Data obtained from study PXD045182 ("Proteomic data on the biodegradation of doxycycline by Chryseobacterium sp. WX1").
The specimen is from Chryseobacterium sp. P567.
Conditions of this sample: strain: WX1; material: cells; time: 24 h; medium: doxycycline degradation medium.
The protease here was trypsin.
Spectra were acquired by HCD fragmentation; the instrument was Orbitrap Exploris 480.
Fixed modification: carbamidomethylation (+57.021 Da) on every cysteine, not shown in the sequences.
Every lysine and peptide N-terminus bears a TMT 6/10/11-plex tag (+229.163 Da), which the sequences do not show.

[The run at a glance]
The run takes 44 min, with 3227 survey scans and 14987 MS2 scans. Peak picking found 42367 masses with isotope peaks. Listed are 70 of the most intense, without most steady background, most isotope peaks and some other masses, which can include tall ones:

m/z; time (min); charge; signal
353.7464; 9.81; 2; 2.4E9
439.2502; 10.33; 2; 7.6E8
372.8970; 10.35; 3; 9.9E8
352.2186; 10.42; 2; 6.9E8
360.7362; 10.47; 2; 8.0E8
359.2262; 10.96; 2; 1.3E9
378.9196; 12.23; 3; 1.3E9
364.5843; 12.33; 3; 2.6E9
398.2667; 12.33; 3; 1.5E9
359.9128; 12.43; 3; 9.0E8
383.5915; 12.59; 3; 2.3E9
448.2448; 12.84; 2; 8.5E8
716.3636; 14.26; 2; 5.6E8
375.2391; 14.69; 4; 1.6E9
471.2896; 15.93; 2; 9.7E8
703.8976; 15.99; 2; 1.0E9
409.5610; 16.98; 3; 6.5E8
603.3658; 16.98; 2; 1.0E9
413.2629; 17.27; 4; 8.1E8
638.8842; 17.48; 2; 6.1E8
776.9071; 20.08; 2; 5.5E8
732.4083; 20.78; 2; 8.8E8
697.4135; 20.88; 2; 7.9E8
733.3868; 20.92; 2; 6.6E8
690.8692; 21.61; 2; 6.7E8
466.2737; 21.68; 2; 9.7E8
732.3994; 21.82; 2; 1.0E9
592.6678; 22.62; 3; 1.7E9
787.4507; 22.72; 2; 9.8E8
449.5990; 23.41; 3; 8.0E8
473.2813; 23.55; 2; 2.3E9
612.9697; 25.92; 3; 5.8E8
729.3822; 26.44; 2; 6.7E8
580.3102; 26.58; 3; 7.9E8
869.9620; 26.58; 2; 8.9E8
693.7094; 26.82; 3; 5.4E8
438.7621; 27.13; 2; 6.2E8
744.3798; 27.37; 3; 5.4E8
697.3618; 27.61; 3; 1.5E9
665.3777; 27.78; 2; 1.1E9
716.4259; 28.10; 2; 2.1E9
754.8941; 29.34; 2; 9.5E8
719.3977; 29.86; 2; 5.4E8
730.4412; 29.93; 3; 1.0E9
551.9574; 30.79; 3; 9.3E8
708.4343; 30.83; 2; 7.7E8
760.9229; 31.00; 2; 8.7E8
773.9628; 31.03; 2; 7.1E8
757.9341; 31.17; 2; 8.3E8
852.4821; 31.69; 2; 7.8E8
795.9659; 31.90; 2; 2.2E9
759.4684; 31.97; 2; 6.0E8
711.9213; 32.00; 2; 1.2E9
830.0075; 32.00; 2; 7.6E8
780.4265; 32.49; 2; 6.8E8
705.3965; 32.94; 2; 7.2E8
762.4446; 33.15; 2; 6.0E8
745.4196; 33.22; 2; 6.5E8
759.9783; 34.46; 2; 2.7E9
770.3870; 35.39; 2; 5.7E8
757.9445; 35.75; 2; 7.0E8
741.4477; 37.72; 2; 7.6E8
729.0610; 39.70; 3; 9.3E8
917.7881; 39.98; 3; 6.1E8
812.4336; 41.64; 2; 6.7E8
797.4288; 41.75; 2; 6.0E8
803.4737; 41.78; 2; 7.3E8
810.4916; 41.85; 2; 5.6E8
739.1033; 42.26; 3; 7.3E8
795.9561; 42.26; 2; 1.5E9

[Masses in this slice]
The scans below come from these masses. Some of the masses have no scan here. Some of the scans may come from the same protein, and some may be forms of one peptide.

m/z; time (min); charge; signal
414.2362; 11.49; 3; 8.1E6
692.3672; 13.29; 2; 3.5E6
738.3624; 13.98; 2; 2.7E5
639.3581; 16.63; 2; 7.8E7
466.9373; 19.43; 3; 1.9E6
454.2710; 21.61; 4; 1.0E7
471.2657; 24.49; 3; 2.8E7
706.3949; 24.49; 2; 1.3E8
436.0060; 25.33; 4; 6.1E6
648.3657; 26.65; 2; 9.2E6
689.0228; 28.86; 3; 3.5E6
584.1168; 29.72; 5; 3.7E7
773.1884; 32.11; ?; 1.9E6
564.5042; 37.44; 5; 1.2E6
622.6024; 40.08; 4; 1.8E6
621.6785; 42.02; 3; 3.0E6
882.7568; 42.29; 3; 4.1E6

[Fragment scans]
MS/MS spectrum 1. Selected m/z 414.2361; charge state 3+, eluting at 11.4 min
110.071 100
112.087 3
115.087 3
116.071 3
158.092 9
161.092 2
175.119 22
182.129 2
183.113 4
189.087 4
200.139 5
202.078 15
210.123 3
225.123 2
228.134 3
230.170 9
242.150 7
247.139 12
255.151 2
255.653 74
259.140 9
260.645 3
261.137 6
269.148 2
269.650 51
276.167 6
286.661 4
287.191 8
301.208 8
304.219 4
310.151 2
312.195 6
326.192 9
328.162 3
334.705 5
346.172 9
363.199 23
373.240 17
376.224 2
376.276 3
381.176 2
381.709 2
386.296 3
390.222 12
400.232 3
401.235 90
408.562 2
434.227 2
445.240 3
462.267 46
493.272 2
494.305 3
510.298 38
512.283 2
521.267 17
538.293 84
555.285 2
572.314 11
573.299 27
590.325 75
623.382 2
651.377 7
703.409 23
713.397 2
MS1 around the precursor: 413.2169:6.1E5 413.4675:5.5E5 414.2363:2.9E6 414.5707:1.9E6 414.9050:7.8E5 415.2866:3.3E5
Marked peaks: 175.12 [y1 +R], 276.17 [y2 +T], 363.20 [y3 +S], 462.27 [y4 +V], 590.33 [y5 +Q], 703.41 [y6 +L], 287.19 [b1 +G], 401.24 [b2 +N], 538.29 [b3 +H], 269.65 [b3 2+], 651.38 [b4 +L], 326.19 [b4 2+], 390.22 [b5 2+ +Q], 158.09 [y1-NH3], 259.14 [y2-NH3], 346.17 [y3-NH3], 445.24 [y4-NH3], 572.31 [y5-H2O], 573.30 [y5-NH3], 286.66 [y5-H2O 2+], 521.27 [b3-NH3], 260.65 [b3-H2O 2+], 261.14 [b3-NH3 2+], 381.71 [b5-NH3 2+], 373.24 [a2], 510.30 [a3], 623.38 [a4], 408.56 [prec-NH3 3+], 161.09 [ST-CO internal], 189.09 [ST internal], 200.14 [QV-CO internal], 228.13 [QV internal], 242.15 [LQ internal], 110.07 [immonium H], 112.09 [immonium R-NH3], 230.17 [intact tag]
Rank 1: GNHLQVSTR, probability 99%
Protein: Patatin (EU348_21350, A0A411DT57, Chryseobacterium indologenes)

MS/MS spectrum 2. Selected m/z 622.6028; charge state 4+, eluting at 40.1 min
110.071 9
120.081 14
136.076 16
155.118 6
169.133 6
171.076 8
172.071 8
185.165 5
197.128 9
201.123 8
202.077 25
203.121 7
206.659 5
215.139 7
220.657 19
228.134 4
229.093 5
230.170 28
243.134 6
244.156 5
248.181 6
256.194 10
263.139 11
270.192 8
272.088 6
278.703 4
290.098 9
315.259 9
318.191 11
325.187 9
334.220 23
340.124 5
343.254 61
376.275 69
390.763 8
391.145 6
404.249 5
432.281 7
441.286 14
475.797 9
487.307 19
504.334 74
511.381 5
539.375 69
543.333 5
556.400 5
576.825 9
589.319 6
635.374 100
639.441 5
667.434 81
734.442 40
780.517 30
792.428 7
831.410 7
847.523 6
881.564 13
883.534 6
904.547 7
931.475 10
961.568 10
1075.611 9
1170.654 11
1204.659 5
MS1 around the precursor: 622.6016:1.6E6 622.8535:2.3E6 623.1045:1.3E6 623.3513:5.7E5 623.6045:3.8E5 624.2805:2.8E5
Marked peaks: 376.28 [y1 +K], 504.33 [y2 +Q], 635.37 [y3 +M], 318.19 [y3 2+], 734.44 [y4 +V], 847.52 [y5 +L], 904.55 [y6 +G], 961.57 [y7 +G], 1075.61 [y8 +N], 1204.66 [y9 +E], 343.25 [b1 +I], 539.38 [b3 +PV], 667.43 [b4 +Q], 780.52 [b5 +L], 881.56 [b6 +T], 1170.65 [b9 +SSD], 487.31 [y2-NH3], 244.16 [y2-NH3 2+], 315.26 [a1], 511.38 [a3], 639.44 [a4], 169.13 [PV-CO internal], 172.07 [NG internal], 197.13 [PV internal], 215.14 [LT internal], 228.13 [VQ internal], 229.09 [NGG internal], 243.13 [IE internal], 272.09 [SSD-H2O internal], 290.10 [SSD internal], 325.19 [PVQ internal], 391.15 [TSSD internal], 230.17 [intact tag]
Rank 1: IPVQLTSSDIENGGLVMQK, probability 99%
Protein: Patatin (EU348_21350, A0A411DT57, Chryseobacterium indologenes)

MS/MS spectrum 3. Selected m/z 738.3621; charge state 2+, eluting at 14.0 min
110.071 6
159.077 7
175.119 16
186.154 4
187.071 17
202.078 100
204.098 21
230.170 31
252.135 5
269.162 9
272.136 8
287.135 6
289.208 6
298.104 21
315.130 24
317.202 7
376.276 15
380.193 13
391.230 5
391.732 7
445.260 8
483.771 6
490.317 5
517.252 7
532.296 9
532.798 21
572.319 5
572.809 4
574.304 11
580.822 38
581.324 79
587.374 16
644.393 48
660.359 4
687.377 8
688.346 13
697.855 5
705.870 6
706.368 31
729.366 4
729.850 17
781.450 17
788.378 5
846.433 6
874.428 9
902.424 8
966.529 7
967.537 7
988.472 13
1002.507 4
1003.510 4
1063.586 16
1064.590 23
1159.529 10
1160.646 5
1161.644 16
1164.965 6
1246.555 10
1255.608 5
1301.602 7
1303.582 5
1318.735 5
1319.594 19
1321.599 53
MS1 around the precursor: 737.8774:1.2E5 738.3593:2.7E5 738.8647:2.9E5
Marked peaks: 175.12 [y1 +R], 788.38 [y6], 902.42 [y7 +N], 1159.53 [y9 +QE], 317.20 [b1 +S], 445.26 [b2 +Q], 574.30 [b3 +E], 688.35 [b4 +N], 874.43 [b5 +W], 988.47 [b6 +N], 1301.60 [b9 +QAN], 272.14 [y2-NH3], 289.21 [a1], 846.43 [a5], 729.37 [prec-H2O 2+], 729.85 [prec-NH3 2+], 230.17 [intact tag]
Rank 1: SQENWNQANR, probability 99%
Protein: IucA/IucC family siderophore biosynthesis protein (EU348_10535, A0A411DMM2, Chryseobacterium indologenes)

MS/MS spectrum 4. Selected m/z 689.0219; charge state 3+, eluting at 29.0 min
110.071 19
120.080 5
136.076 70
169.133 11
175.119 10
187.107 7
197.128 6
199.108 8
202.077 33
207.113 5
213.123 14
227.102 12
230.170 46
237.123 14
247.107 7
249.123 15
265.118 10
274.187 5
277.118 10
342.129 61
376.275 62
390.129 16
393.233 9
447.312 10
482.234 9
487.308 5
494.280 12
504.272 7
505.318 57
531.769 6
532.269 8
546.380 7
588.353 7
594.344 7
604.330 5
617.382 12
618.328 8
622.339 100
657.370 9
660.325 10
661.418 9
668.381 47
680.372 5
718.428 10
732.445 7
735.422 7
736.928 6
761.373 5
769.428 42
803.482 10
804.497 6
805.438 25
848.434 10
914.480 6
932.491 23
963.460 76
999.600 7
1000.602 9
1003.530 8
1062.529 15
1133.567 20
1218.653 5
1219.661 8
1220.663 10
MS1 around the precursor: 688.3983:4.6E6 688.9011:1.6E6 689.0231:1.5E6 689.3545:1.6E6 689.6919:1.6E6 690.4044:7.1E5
Marked peaks: 376.28 [y1 +K], 505.32 [y2 +E], 668.38 [y3 +Y], 769.43 [y4 +T], 932.49 [y5 +Y], 1003.53 [y6 +A], 393.23 [b1 +Y], 494.28 [b2 +T], 622.34 [b3 +Q], 848.43 [b5 +PE], 963.46 [b6 +D], 1062.53 [b7 +V], 1133.57 [b8 +A], 487.31 [y2-H2O], 914.48 [y5-H2O], 604.33 [b3-H2O], 594.34 [a3], 199.11 [PE-CO internal], 227.10 [PE internal], 237.12 [YT-CO internal], 247.11 [YT-H2O internal], 265.12 [YT internal], 342.13 [PED internal], 136.08 [immonium Y], 230.17 [intact tag]
Rank 1: YTQPEDVAYTYEK, probability 99%
Protein: Fructose-bisphosphate aldolase (fbaA, A0A411DRX4, Chryseobacterium indologenes)

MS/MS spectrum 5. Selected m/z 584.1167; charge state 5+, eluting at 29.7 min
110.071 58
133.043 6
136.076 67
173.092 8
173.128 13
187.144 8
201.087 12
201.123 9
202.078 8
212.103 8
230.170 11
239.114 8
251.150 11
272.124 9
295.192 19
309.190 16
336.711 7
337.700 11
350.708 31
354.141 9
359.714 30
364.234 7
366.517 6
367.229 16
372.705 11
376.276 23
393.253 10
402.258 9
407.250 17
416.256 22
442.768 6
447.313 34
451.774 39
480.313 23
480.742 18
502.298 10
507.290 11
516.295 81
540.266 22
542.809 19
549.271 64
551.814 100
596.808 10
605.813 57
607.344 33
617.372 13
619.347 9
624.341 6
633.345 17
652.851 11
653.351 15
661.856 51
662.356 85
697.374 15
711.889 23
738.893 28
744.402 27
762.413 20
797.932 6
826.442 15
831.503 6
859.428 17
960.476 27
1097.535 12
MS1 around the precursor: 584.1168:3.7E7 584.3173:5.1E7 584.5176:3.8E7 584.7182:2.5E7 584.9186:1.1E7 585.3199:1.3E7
Marked peaks: 376.28 [y1 +K], 447.31 [y2 +A], 607.34 [y3 +C], 744.40 [y4 +H], 372.71 [y4 2+], 859.43 [y5 +D], 960.48 [y6 +T], 480.74 [y6 2+], 1097.54 [y7 +H], 549.27 [y7 2+], 366.52 [y7 3+], 605.81 [y8 2+ +L], 662.36 [y9 2+ +I], 711.89 [y10 2+ +V], 762.41 [y11 2+ +T], 797.93 [y12 2+ +A], 826.44 [y13 2+ +G], 367.23 [b1 +H], 480.31 [b2 +I], 617.37 [b3 +H], 309.19 [b3 2+], 359.71 [b4 2+ +T], 831.50 [b5 +L], 416.26 [b5 2+], 451.77 [b6 2+ +A], 516.30 [b7 2+ +E], 551.81 [b8 2+ +A], 633.35 [b9 2+ +Y], 661.86 [b10 2+ +G], 697.37 [b11 2+ +A], 540.27 [y7-H2O 2+], 596.81 [y8-H2O 2+], 653.35 [y9-H2O 2+], 350.71 [b4-H2O 2+], 407.25 [b5-H2O 2+], 442.77 [b6-H2O 2+], 507.29 [b7-H2O 2+], 542.81 [b8-H2O 2+], 624.34 [b9-H2O 2+], 652.85 [b10-H2O 2+], 738.89 [b12-H2O 2+], 173.09 [AT internal], 173.13 [TV-CO internal], 201.09 [AE internal], 201.12 [TV internal], 239.11 [HT internal], 251.15 [IH internal], 272.12 [AEA internal], 354.14 [HTD internal], 364.23 [ILH internal], 110.07 [immonium H], 133.04 [immonium C(cam)], 136.08 [immonium Y], 230.17 [intact tag]
Rank 1: HIHTLAEAYGATVILHTDHCAK, probability 99%
Protein: Fructose-bisphosphate aldolase (fbaA, A0A411DRX4, Chryseobacterium indologenes)

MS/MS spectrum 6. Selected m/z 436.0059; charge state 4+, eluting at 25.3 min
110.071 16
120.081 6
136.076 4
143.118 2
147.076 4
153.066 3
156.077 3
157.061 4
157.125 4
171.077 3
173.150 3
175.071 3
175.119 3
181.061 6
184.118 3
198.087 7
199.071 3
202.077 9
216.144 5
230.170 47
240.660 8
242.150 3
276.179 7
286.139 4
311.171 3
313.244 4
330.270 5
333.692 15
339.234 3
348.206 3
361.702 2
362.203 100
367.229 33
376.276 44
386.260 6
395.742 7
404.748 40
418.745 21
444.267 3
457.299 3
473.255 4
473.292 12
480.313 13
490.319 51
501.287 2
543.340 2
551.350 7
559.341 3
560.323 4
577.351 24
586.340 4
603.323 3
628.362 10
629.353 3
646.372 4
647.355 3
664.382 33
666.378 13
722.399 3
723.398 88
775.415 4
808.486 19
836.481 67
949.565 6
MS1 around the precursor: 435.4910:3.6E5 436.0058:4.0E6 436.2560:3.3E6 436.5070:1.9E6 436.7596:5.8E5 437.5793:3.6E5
Marked peaks: 376.28 [y1 +K], 490.32 [y2 +N], 577.35 [y3 +S], 664.38 [y4 +S], 367.23 [b1 +H], 184.12 [b1 2+], 480.31 [b2 +L], 240.66 [b2 2+], 551.35 [b3 +A], 276.18 [b3 2+], 666.38 [b4 +D], 333.69 [b4 2+], 723.40 [b5 +G], 362.20 [b5 2+], 836.48 [b6 +L], 418.75 [b6 2+], 949.57 [b7 +I], 473.29 [y2-NH3], 559.34 [y3-H2O], 560.32 [y3-NH3], 646.37 [y4-H2O], 647.36 [y4-NH3], 775.42 [y5-NH3], 339.23 [a1], 808.49 [a6], 147.08 [SS-CO internal], 157.06 [SS-H2O internal], 175.07 [SS internal], 242.15 [IQ internal], 286.14 [DGL internal], 110.07 [immonium H], 230.17 [intact tag]
Rank 1: HLADGLIQSSNK, probability 99%
Protein: IucA/IucC family siderophore biosynthesis protein (EU348_10535, A0A411DMM2, Chryseobacterium indologenes)

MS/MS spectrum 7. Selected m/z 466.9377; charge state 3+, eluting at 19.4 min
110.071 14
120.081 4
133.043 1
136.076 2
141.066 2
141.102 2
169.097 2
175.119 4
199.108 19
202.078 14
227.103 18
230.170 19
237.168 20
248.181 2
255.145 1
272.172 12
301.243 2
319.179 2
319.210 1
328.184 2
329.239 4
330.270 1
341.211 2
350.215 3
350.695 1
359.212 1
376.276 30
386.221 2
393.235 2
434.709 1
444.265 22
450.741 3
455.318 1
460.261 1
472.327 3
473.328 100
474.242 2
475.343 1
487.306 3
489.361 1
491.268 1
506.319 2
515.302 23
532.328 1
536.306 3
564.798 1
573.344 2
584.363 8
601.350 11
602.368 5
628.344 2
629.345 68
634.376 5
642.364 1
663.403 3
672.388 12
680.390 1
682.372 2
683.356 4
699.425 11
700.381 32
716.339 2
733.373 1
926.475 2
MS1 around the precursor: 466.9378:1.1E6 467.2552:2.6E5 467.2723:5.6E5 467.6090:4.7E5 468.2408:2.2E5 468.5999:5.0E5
Marked peaks: 376.28 [y1 +K], 473.33 [y2 +P], 237.17 [y2 2+], 602.37 [y3 +E], 699.43 [y4 +P], 350.22 [y4 2+], 329.24 [b1 +V], 444.27 [b2 +D], 515.30 [b3 +A], 629.35 [b4 +N], 700.38 [b5 +A], 926.48 [b7 +PE], 455.32 [y2-H2O], 584.36 [y3-H2O], 341.21 [y4-H2O 2+], 682.37 [b5-H2O], 683.36 [b5-NH3], 301.24 [a1], 487.31 [a3], 601.35 [a4], 672.39 [a5], 141.10 [AP-CO internal], 169.10 [AP internal], 199.11 [PE-CO internal], 227.10 [PE internal], 230.17 [intact tag]
Rank 1: VDANAPEPK, probability 99%
Protein: DUF1573 domain-containing protein (EU348_05225, A0A411DJT0, Chryseobacterium indologenes)

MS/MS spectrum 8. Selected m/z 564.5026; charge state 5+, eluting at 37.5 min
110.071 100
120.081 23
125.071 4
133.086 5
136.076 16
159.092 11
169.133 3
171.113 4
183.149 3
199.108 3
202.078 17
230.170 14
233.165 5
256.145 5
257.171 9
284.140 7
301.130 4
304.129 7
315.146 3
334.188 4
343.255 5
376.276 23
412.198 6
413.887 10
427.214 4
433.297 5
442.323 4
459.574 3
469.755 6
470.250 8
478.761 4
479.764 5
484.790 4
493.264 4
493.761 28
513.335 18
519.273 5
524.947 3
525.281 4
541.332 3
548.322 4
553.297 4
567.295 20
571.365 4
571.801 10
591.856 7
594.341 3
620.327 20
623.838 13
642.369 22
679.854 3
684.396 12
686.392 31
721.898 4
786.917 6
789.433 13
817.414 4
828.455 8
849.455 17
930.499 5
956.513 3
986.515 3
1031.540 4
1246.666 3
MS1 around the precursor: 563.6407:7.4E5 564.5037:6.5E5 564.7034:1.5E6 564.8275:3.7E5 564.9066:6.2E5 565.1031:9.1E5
Marked peaks: nothing assigned
Rank 1: no confident match

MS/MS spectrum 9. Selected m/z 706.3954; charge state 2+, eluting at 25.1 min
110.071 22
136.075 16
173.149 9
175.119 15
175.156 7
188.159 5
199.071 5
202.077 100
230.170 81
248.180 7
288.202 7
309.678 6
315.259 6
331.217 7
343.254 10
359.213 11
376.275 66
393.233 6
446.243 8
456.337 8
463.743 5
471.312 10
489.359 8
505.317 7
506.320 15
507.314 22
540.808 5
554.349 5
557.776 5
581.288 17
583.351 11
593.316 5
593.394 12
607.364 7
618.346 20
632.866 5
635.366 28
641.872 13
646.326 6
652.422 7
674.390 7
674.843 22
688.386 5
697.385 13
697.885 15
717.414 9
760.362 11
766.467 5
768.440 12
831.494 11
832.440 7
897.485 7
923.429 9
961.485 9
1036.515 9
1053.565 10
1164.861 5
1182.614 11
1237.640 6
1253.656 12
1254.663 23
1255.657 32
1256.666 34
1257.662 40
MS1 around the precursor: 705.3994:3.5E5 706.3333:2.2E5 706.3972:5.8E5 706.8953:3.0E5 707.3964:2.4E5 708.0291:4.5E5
Marked peaks: 376.28 [y1 +K], 489.36 [y2 +L], 652.42 [y3 +Y], 766.47 [y4 +N], 1053.57 [y7 +SAE], 359.21 [b1 +E], 446.24 [b2 +S], 646.33 [b4 +AE], 760.36 [b5 +N], 923.43 [b6 +Y], 1036.52 [b7 +L], 331.22 [a1], 697.39 [prec-H2O 2+], 697.89 [prec-NH3 2+], 136.08 [immonium Y], 230.17 [intact tag]
Rank 1: ESAENYLK, probability 98%
Protein: IucA/IucC family siderophore biosynthesis protein (EU348_10535, A0A411DMM2, Chryseobacterium indologenes)

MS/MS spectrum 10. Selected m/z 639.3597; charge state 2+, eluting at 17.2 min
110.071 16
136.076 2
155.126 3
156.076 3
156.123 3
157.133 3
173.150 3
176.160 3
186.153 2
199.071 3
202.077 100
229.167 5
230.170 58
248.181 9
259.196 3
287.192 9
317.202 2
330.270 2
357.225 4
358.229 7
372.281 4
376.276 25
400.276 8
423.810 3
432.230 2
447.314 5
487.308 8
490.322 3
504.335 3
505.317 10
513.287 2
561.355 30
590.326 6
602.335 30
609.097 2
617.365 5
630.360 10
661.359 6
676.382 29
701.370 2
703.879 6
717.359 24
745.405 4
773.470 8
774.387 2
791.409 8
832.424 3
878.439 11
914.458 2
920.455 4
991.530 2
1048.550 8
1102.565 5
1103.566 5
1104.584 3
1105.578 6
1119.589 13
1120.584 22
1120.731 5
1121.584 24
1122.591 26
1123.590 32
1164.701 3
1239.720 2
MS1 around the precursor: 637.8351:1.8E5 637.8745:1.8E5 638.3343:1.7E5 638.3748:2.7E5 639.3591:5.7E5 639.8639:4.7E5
Marked peaks: 376.28 [y1 +K], 504.34 [y2 +Q], 561.36 [y3 +G], 676.38 [y4 +D], 791.41 [y5 +N(deam)], 878.44 [y6 +S], 991.53 [y7 +L], 287.19 [b1 +G], 400.28 [b2 +L], 487.31 [b3 +S], 602.34 [b4 +N(deam)], 717.36 [b5 +D], 774.39 [b6 +G], 259.20 [a1], 372.28 [a2], 630.36 [prec-H2O 2+], 230.17 [intact tag]
Rank 1: GLSN(deam)DGQK, probability 99%
Protein: Fructose-bisphosphate aldolase (fbaA, A0A411DRX4, Chryseobacterium indologenes)

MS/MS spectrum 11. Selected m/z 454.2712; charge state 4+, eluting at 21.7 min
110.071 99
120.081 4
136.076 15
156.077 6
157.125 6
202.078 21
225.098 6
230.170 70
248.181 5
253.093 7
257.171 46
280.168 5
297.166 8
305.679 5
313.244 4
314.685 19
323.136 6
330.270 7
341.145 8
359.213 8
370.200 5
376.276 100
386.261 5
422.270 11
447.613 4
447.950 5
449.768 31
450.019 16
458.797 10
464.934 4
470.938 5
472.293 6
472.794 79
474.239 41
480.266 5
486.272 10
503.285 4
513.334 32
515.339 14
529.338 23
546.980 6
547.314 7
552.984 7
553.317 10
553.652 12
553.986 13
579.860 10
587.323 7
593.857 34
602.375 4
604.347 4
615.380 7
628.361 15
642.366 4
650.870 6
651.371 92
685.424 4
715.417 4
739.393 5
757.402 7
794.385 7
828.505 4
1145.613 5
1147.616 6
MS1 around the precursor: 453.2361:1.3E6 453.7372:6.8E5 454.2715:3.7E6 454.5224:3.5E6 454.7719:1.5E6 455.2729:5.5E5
Marked peaks: 376.28 [y1 +K], 513.33 [y2 +H], 257.17 [y2 2+], 628.36 [y3 +D], 314.69 [y3 2+], 757.40 [y4 +E], 447.61 [y7 3+ +IKL], 359.21 [b1 +E], 474.24 [b2 +D], 587.32 [b3 +I], 472.79 [b4 2+ +K], 529.34 [b5 2+ +L], 593.86 [b6 2+ +E], 651.37 [b7 2+ +D], 480.27 [b8 3+ +H], 305.68 [y3-H2O 2+], 739.39 [y4-H2O], 370.20 [y4-H2O 2+], 642.37 [b7-H2O 2+], 449.77 [prec-H2O 4+], 450.02 [prec-NH3 4+], 225.10 [DH-CO internal], 253.09 [DH internal], 715.42 [KLED internal], 110.07 [immonium H], 230.17 [intact tag], 447.95 [y7 3+ M+1]
Rank 1: EDIKLEDHK, probability 99%
Protein: Beta-galactosidase (EU348_03995, A0A411DJD6, Chryseobacterium indologenes)

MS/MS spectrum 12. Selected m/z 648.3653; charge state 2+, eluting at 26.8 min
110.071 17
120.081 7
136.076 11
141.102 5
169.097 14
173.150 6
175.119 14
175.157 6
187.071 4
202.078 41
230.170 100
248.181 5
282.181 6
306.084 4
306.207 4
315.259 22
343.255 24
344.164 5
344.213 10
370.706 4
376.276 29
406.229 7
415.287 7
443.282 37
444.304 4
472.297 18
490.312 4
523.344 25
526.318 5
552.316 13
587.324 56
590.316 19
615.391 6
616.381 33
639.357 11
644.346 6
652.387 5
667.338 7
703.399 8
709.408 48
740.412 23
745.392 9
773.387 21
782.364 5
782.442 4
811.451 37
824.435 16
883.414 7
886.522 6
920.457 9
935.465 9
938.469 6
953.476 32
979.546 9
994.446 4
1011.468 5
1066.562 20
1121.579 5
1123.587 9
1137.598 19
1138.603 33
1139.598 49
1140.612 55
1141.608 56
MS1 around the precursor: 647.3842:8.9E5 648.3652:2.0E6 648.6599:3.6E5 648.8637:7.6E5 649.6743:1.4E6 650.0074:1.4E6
Marked peaks: 376.28 [y1 +K], 523.34 [y2 +F], 652.39 [y3 +E], 709.41 [y4 +G], 824.44 [y5 +D], 953.48 [y6 +E], 343.26 [b1 +I], 472.30 [b2 +E], 587.32 [b3 +D], 644.35 [b4 +G], 773.39 [b5 +E], 920.46 [b6 +F], 935.47 [y6-H2O], 315.26 [a1], 444.30 [a2], 745.39 [a5], 639.36 [prec-H2O 2+], 120.08 [immonium F], 230.17 [intact tag]
Rank 1: IEDGEFK, probability 90%
Protein: Beta-galactosidase (EU348_03995, A0A411DJD6, Chryseobacterium indologenes)

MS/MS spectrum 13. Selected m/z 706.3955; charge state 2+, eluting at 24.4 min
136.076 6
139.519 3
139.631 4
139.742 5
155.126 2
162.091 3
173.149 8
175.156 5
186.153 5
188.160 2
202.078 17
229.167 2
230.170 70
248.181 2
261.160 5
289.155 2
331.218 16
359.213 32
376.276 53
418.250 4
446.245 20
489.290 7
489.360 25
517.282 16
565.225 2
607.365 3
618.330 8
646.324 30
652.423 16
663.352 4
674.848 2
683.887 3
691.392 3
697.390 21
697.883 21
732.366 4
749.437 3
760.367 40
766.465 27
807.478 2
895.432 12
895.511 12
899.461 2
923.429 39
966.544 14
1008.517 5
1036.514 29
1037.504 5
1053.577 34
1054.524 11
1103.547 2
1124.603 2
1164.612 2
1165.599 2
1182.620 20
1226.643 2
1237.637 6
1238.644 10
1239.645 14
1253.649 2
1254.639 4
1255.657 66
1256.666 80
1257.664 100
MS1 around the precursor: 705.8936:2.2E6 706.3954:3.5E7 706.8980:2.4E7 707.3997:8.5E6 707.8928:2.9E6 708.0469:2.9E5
The same precursor as scan 9. The peaks in common include scan 9's b5, b6, b7, y1, y2, y3, y4 and y7.
Marked peaks: 376.28 [y1 +K], 489.36 [y2 +L], 652.42 [y3 +Y], 766.47 [y4 +N], 895.51 [y5 +E], 966.54 [y6 +A], 1053.58 [y7 +S], 359.21 [b1 +E], 446.25 [b2 +S], 517.28 [b3 +A], 646.32 [b4 +E], 760.37 [b5 +N], 923.43 [b6 +Y], 1036.51 [b7 +L], 749.44 [y4-NH3], 331.22 [a1], 418.25 [a2], 489.29 [a3], 618.33 [a4], 895.43 [a6], 1008.52 [a7], 697.39 [prec-H2O 2+], 697.88 [prec-NH3 2+], 136.08 [immonium Y], 230.17 [intact tag]
Rank 1: ESAENYLK, probability 99%
Protein: IucA/IucC family siderophore biosynthesis protein (EU348_10535, A0A411DMM2, Chryseobacterium indologenes)

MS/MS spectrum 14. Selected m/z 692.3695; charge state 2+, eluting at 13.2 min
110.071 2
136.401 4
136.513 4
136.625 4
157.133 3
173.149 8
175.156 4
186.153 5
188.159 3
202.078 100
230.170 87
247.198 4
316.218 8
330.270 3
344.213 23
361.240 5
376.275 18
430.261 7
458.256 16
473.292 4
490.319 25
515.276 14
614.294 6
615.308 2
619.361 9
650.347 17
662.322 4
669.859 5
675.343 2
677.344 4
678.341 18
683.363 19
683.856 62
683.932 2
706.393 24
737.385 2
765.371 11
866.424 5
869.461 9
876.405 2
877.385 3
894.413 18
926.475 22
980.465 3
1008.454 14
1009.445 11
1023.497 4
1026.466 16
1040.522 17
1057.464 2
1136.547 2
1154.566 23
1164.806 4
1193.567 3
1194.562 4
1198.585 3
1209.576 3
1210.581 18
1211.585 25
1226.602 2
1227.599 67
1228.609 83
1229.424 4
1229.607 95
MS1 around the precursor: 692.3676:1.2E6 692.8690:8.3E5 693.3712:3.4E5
Marked peaks: 376.28 [y1 +K], 490.32 [y2 +N], 619.36 [y3 +E], 706.39 [y4 +S], 869.46 [y5 +Y], 926.48 [y6 +G], 1040.52 [y7 +N], 344.21 [b1 +N], 458.26 [b2 +N], 515.28 [b3 +G], 678.34 [b4 +Y], 765.37 [b5 +S], 894.41 [b6 +E], 1008.45 [b7 +N], 473.29 [y2-NH3], 1023.50 [y7-NH3], 876.41 [b6-H2O], 877.39 [b6-NH3], 316.22 [a1], 430.26 [a2], 650.35 [a4], 866.42 [a6], 980.47 [a7], 683.36 [prec-H2O 2+], 683.86 [prec-NH3 2+], 230.17 [intact tag]
Rank 1: NNGYSENK, probability 99%
Protein: IucA/IucC family siderophore biosynthesis protein (EU348_10535, A0A411DMM2, Chryseobacterium indologenes)

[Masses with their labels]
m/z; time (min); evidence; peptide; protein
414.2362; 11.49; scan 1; GNHLQVSTR; Patatin (A0A411DT57)
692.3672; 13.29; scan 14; NNGYSENK; IucA/IucC family siderophore biosynthesis protein (A0A411DMM2)
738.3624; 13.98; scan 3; SQENWNQANR; IucA/IucC family siderophore biosynthesis protein (A0A411DMM2)
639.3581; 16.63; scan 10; GLSN(deam)DGQK; fbaA
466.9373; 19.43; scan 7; VDANAPEPK; DUF1573 domain-containing protein (A0A411DJT0)
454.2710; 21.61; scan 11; EDIKLEDHK; Beta-galactosidase (A0A411DJD6)
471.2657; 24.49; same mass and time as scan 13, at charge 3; ESAENYLK; IucA/IucC family siderophore biosynthesis protein (A0A411DMM2)
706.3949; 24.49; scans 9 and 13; ESAENYLK; IucA/IucC family siderophore biosynthesis protein (A0A411DMM2)
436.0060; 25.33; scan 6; HLADGLIQSSNK; IucA/IucC family siderophore biosynthesis protein (A0A411DMM2)
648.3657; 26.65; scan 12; IEDGEFK; Beta-galactosidase (A0A411DJD6)
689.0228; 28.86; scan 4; YTQPEDVAYTYEK; fbaA
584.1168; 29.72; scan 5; HIHTLAEAYGATVILHTDHCAK; fbaA
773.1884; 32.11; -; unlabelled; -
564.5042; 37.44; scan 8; unlabelled; -
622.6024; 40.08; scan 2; IPVQLTSSDIENGGLVMQK; Patatin (A0A411DT57)
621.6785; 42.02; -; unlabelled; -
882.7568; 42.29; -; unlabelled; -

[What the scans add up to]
- Scans 1 and 2: 2 peptides of Patatin (EU348_21350, A0A411DT57, Chryseobacterium indologenes). These scans cover residues 169-187 and 590-598 of its 787 residues.
- Scans 3, 6, 9, 13 and 14: 4 peptides of IucA/IucC family siderophore biosynthesis protein (EU348_10535, A0A411DMM2, Chryseobacterium indologenes). These scans cover residues 10-19, 373-380, 480-491 and 569-576 of its 603 residues.
- Scans 4, 5 and 10: 3 peptides of Fructose-bisphosphate aldolase (fbaA, A0A411DRX4, Chryseobacterium indologenes). These scans cover residues 70-77, 89-110 and 193-205 of its 356 residues.
- Scans 11 and 12: 2 peptides of Beta-galactosidase (EU348_03995, A0A411DJD6, Chryseobacterium indologenes). These scans cover residues 33-39 and 195-203 of its 627 residues.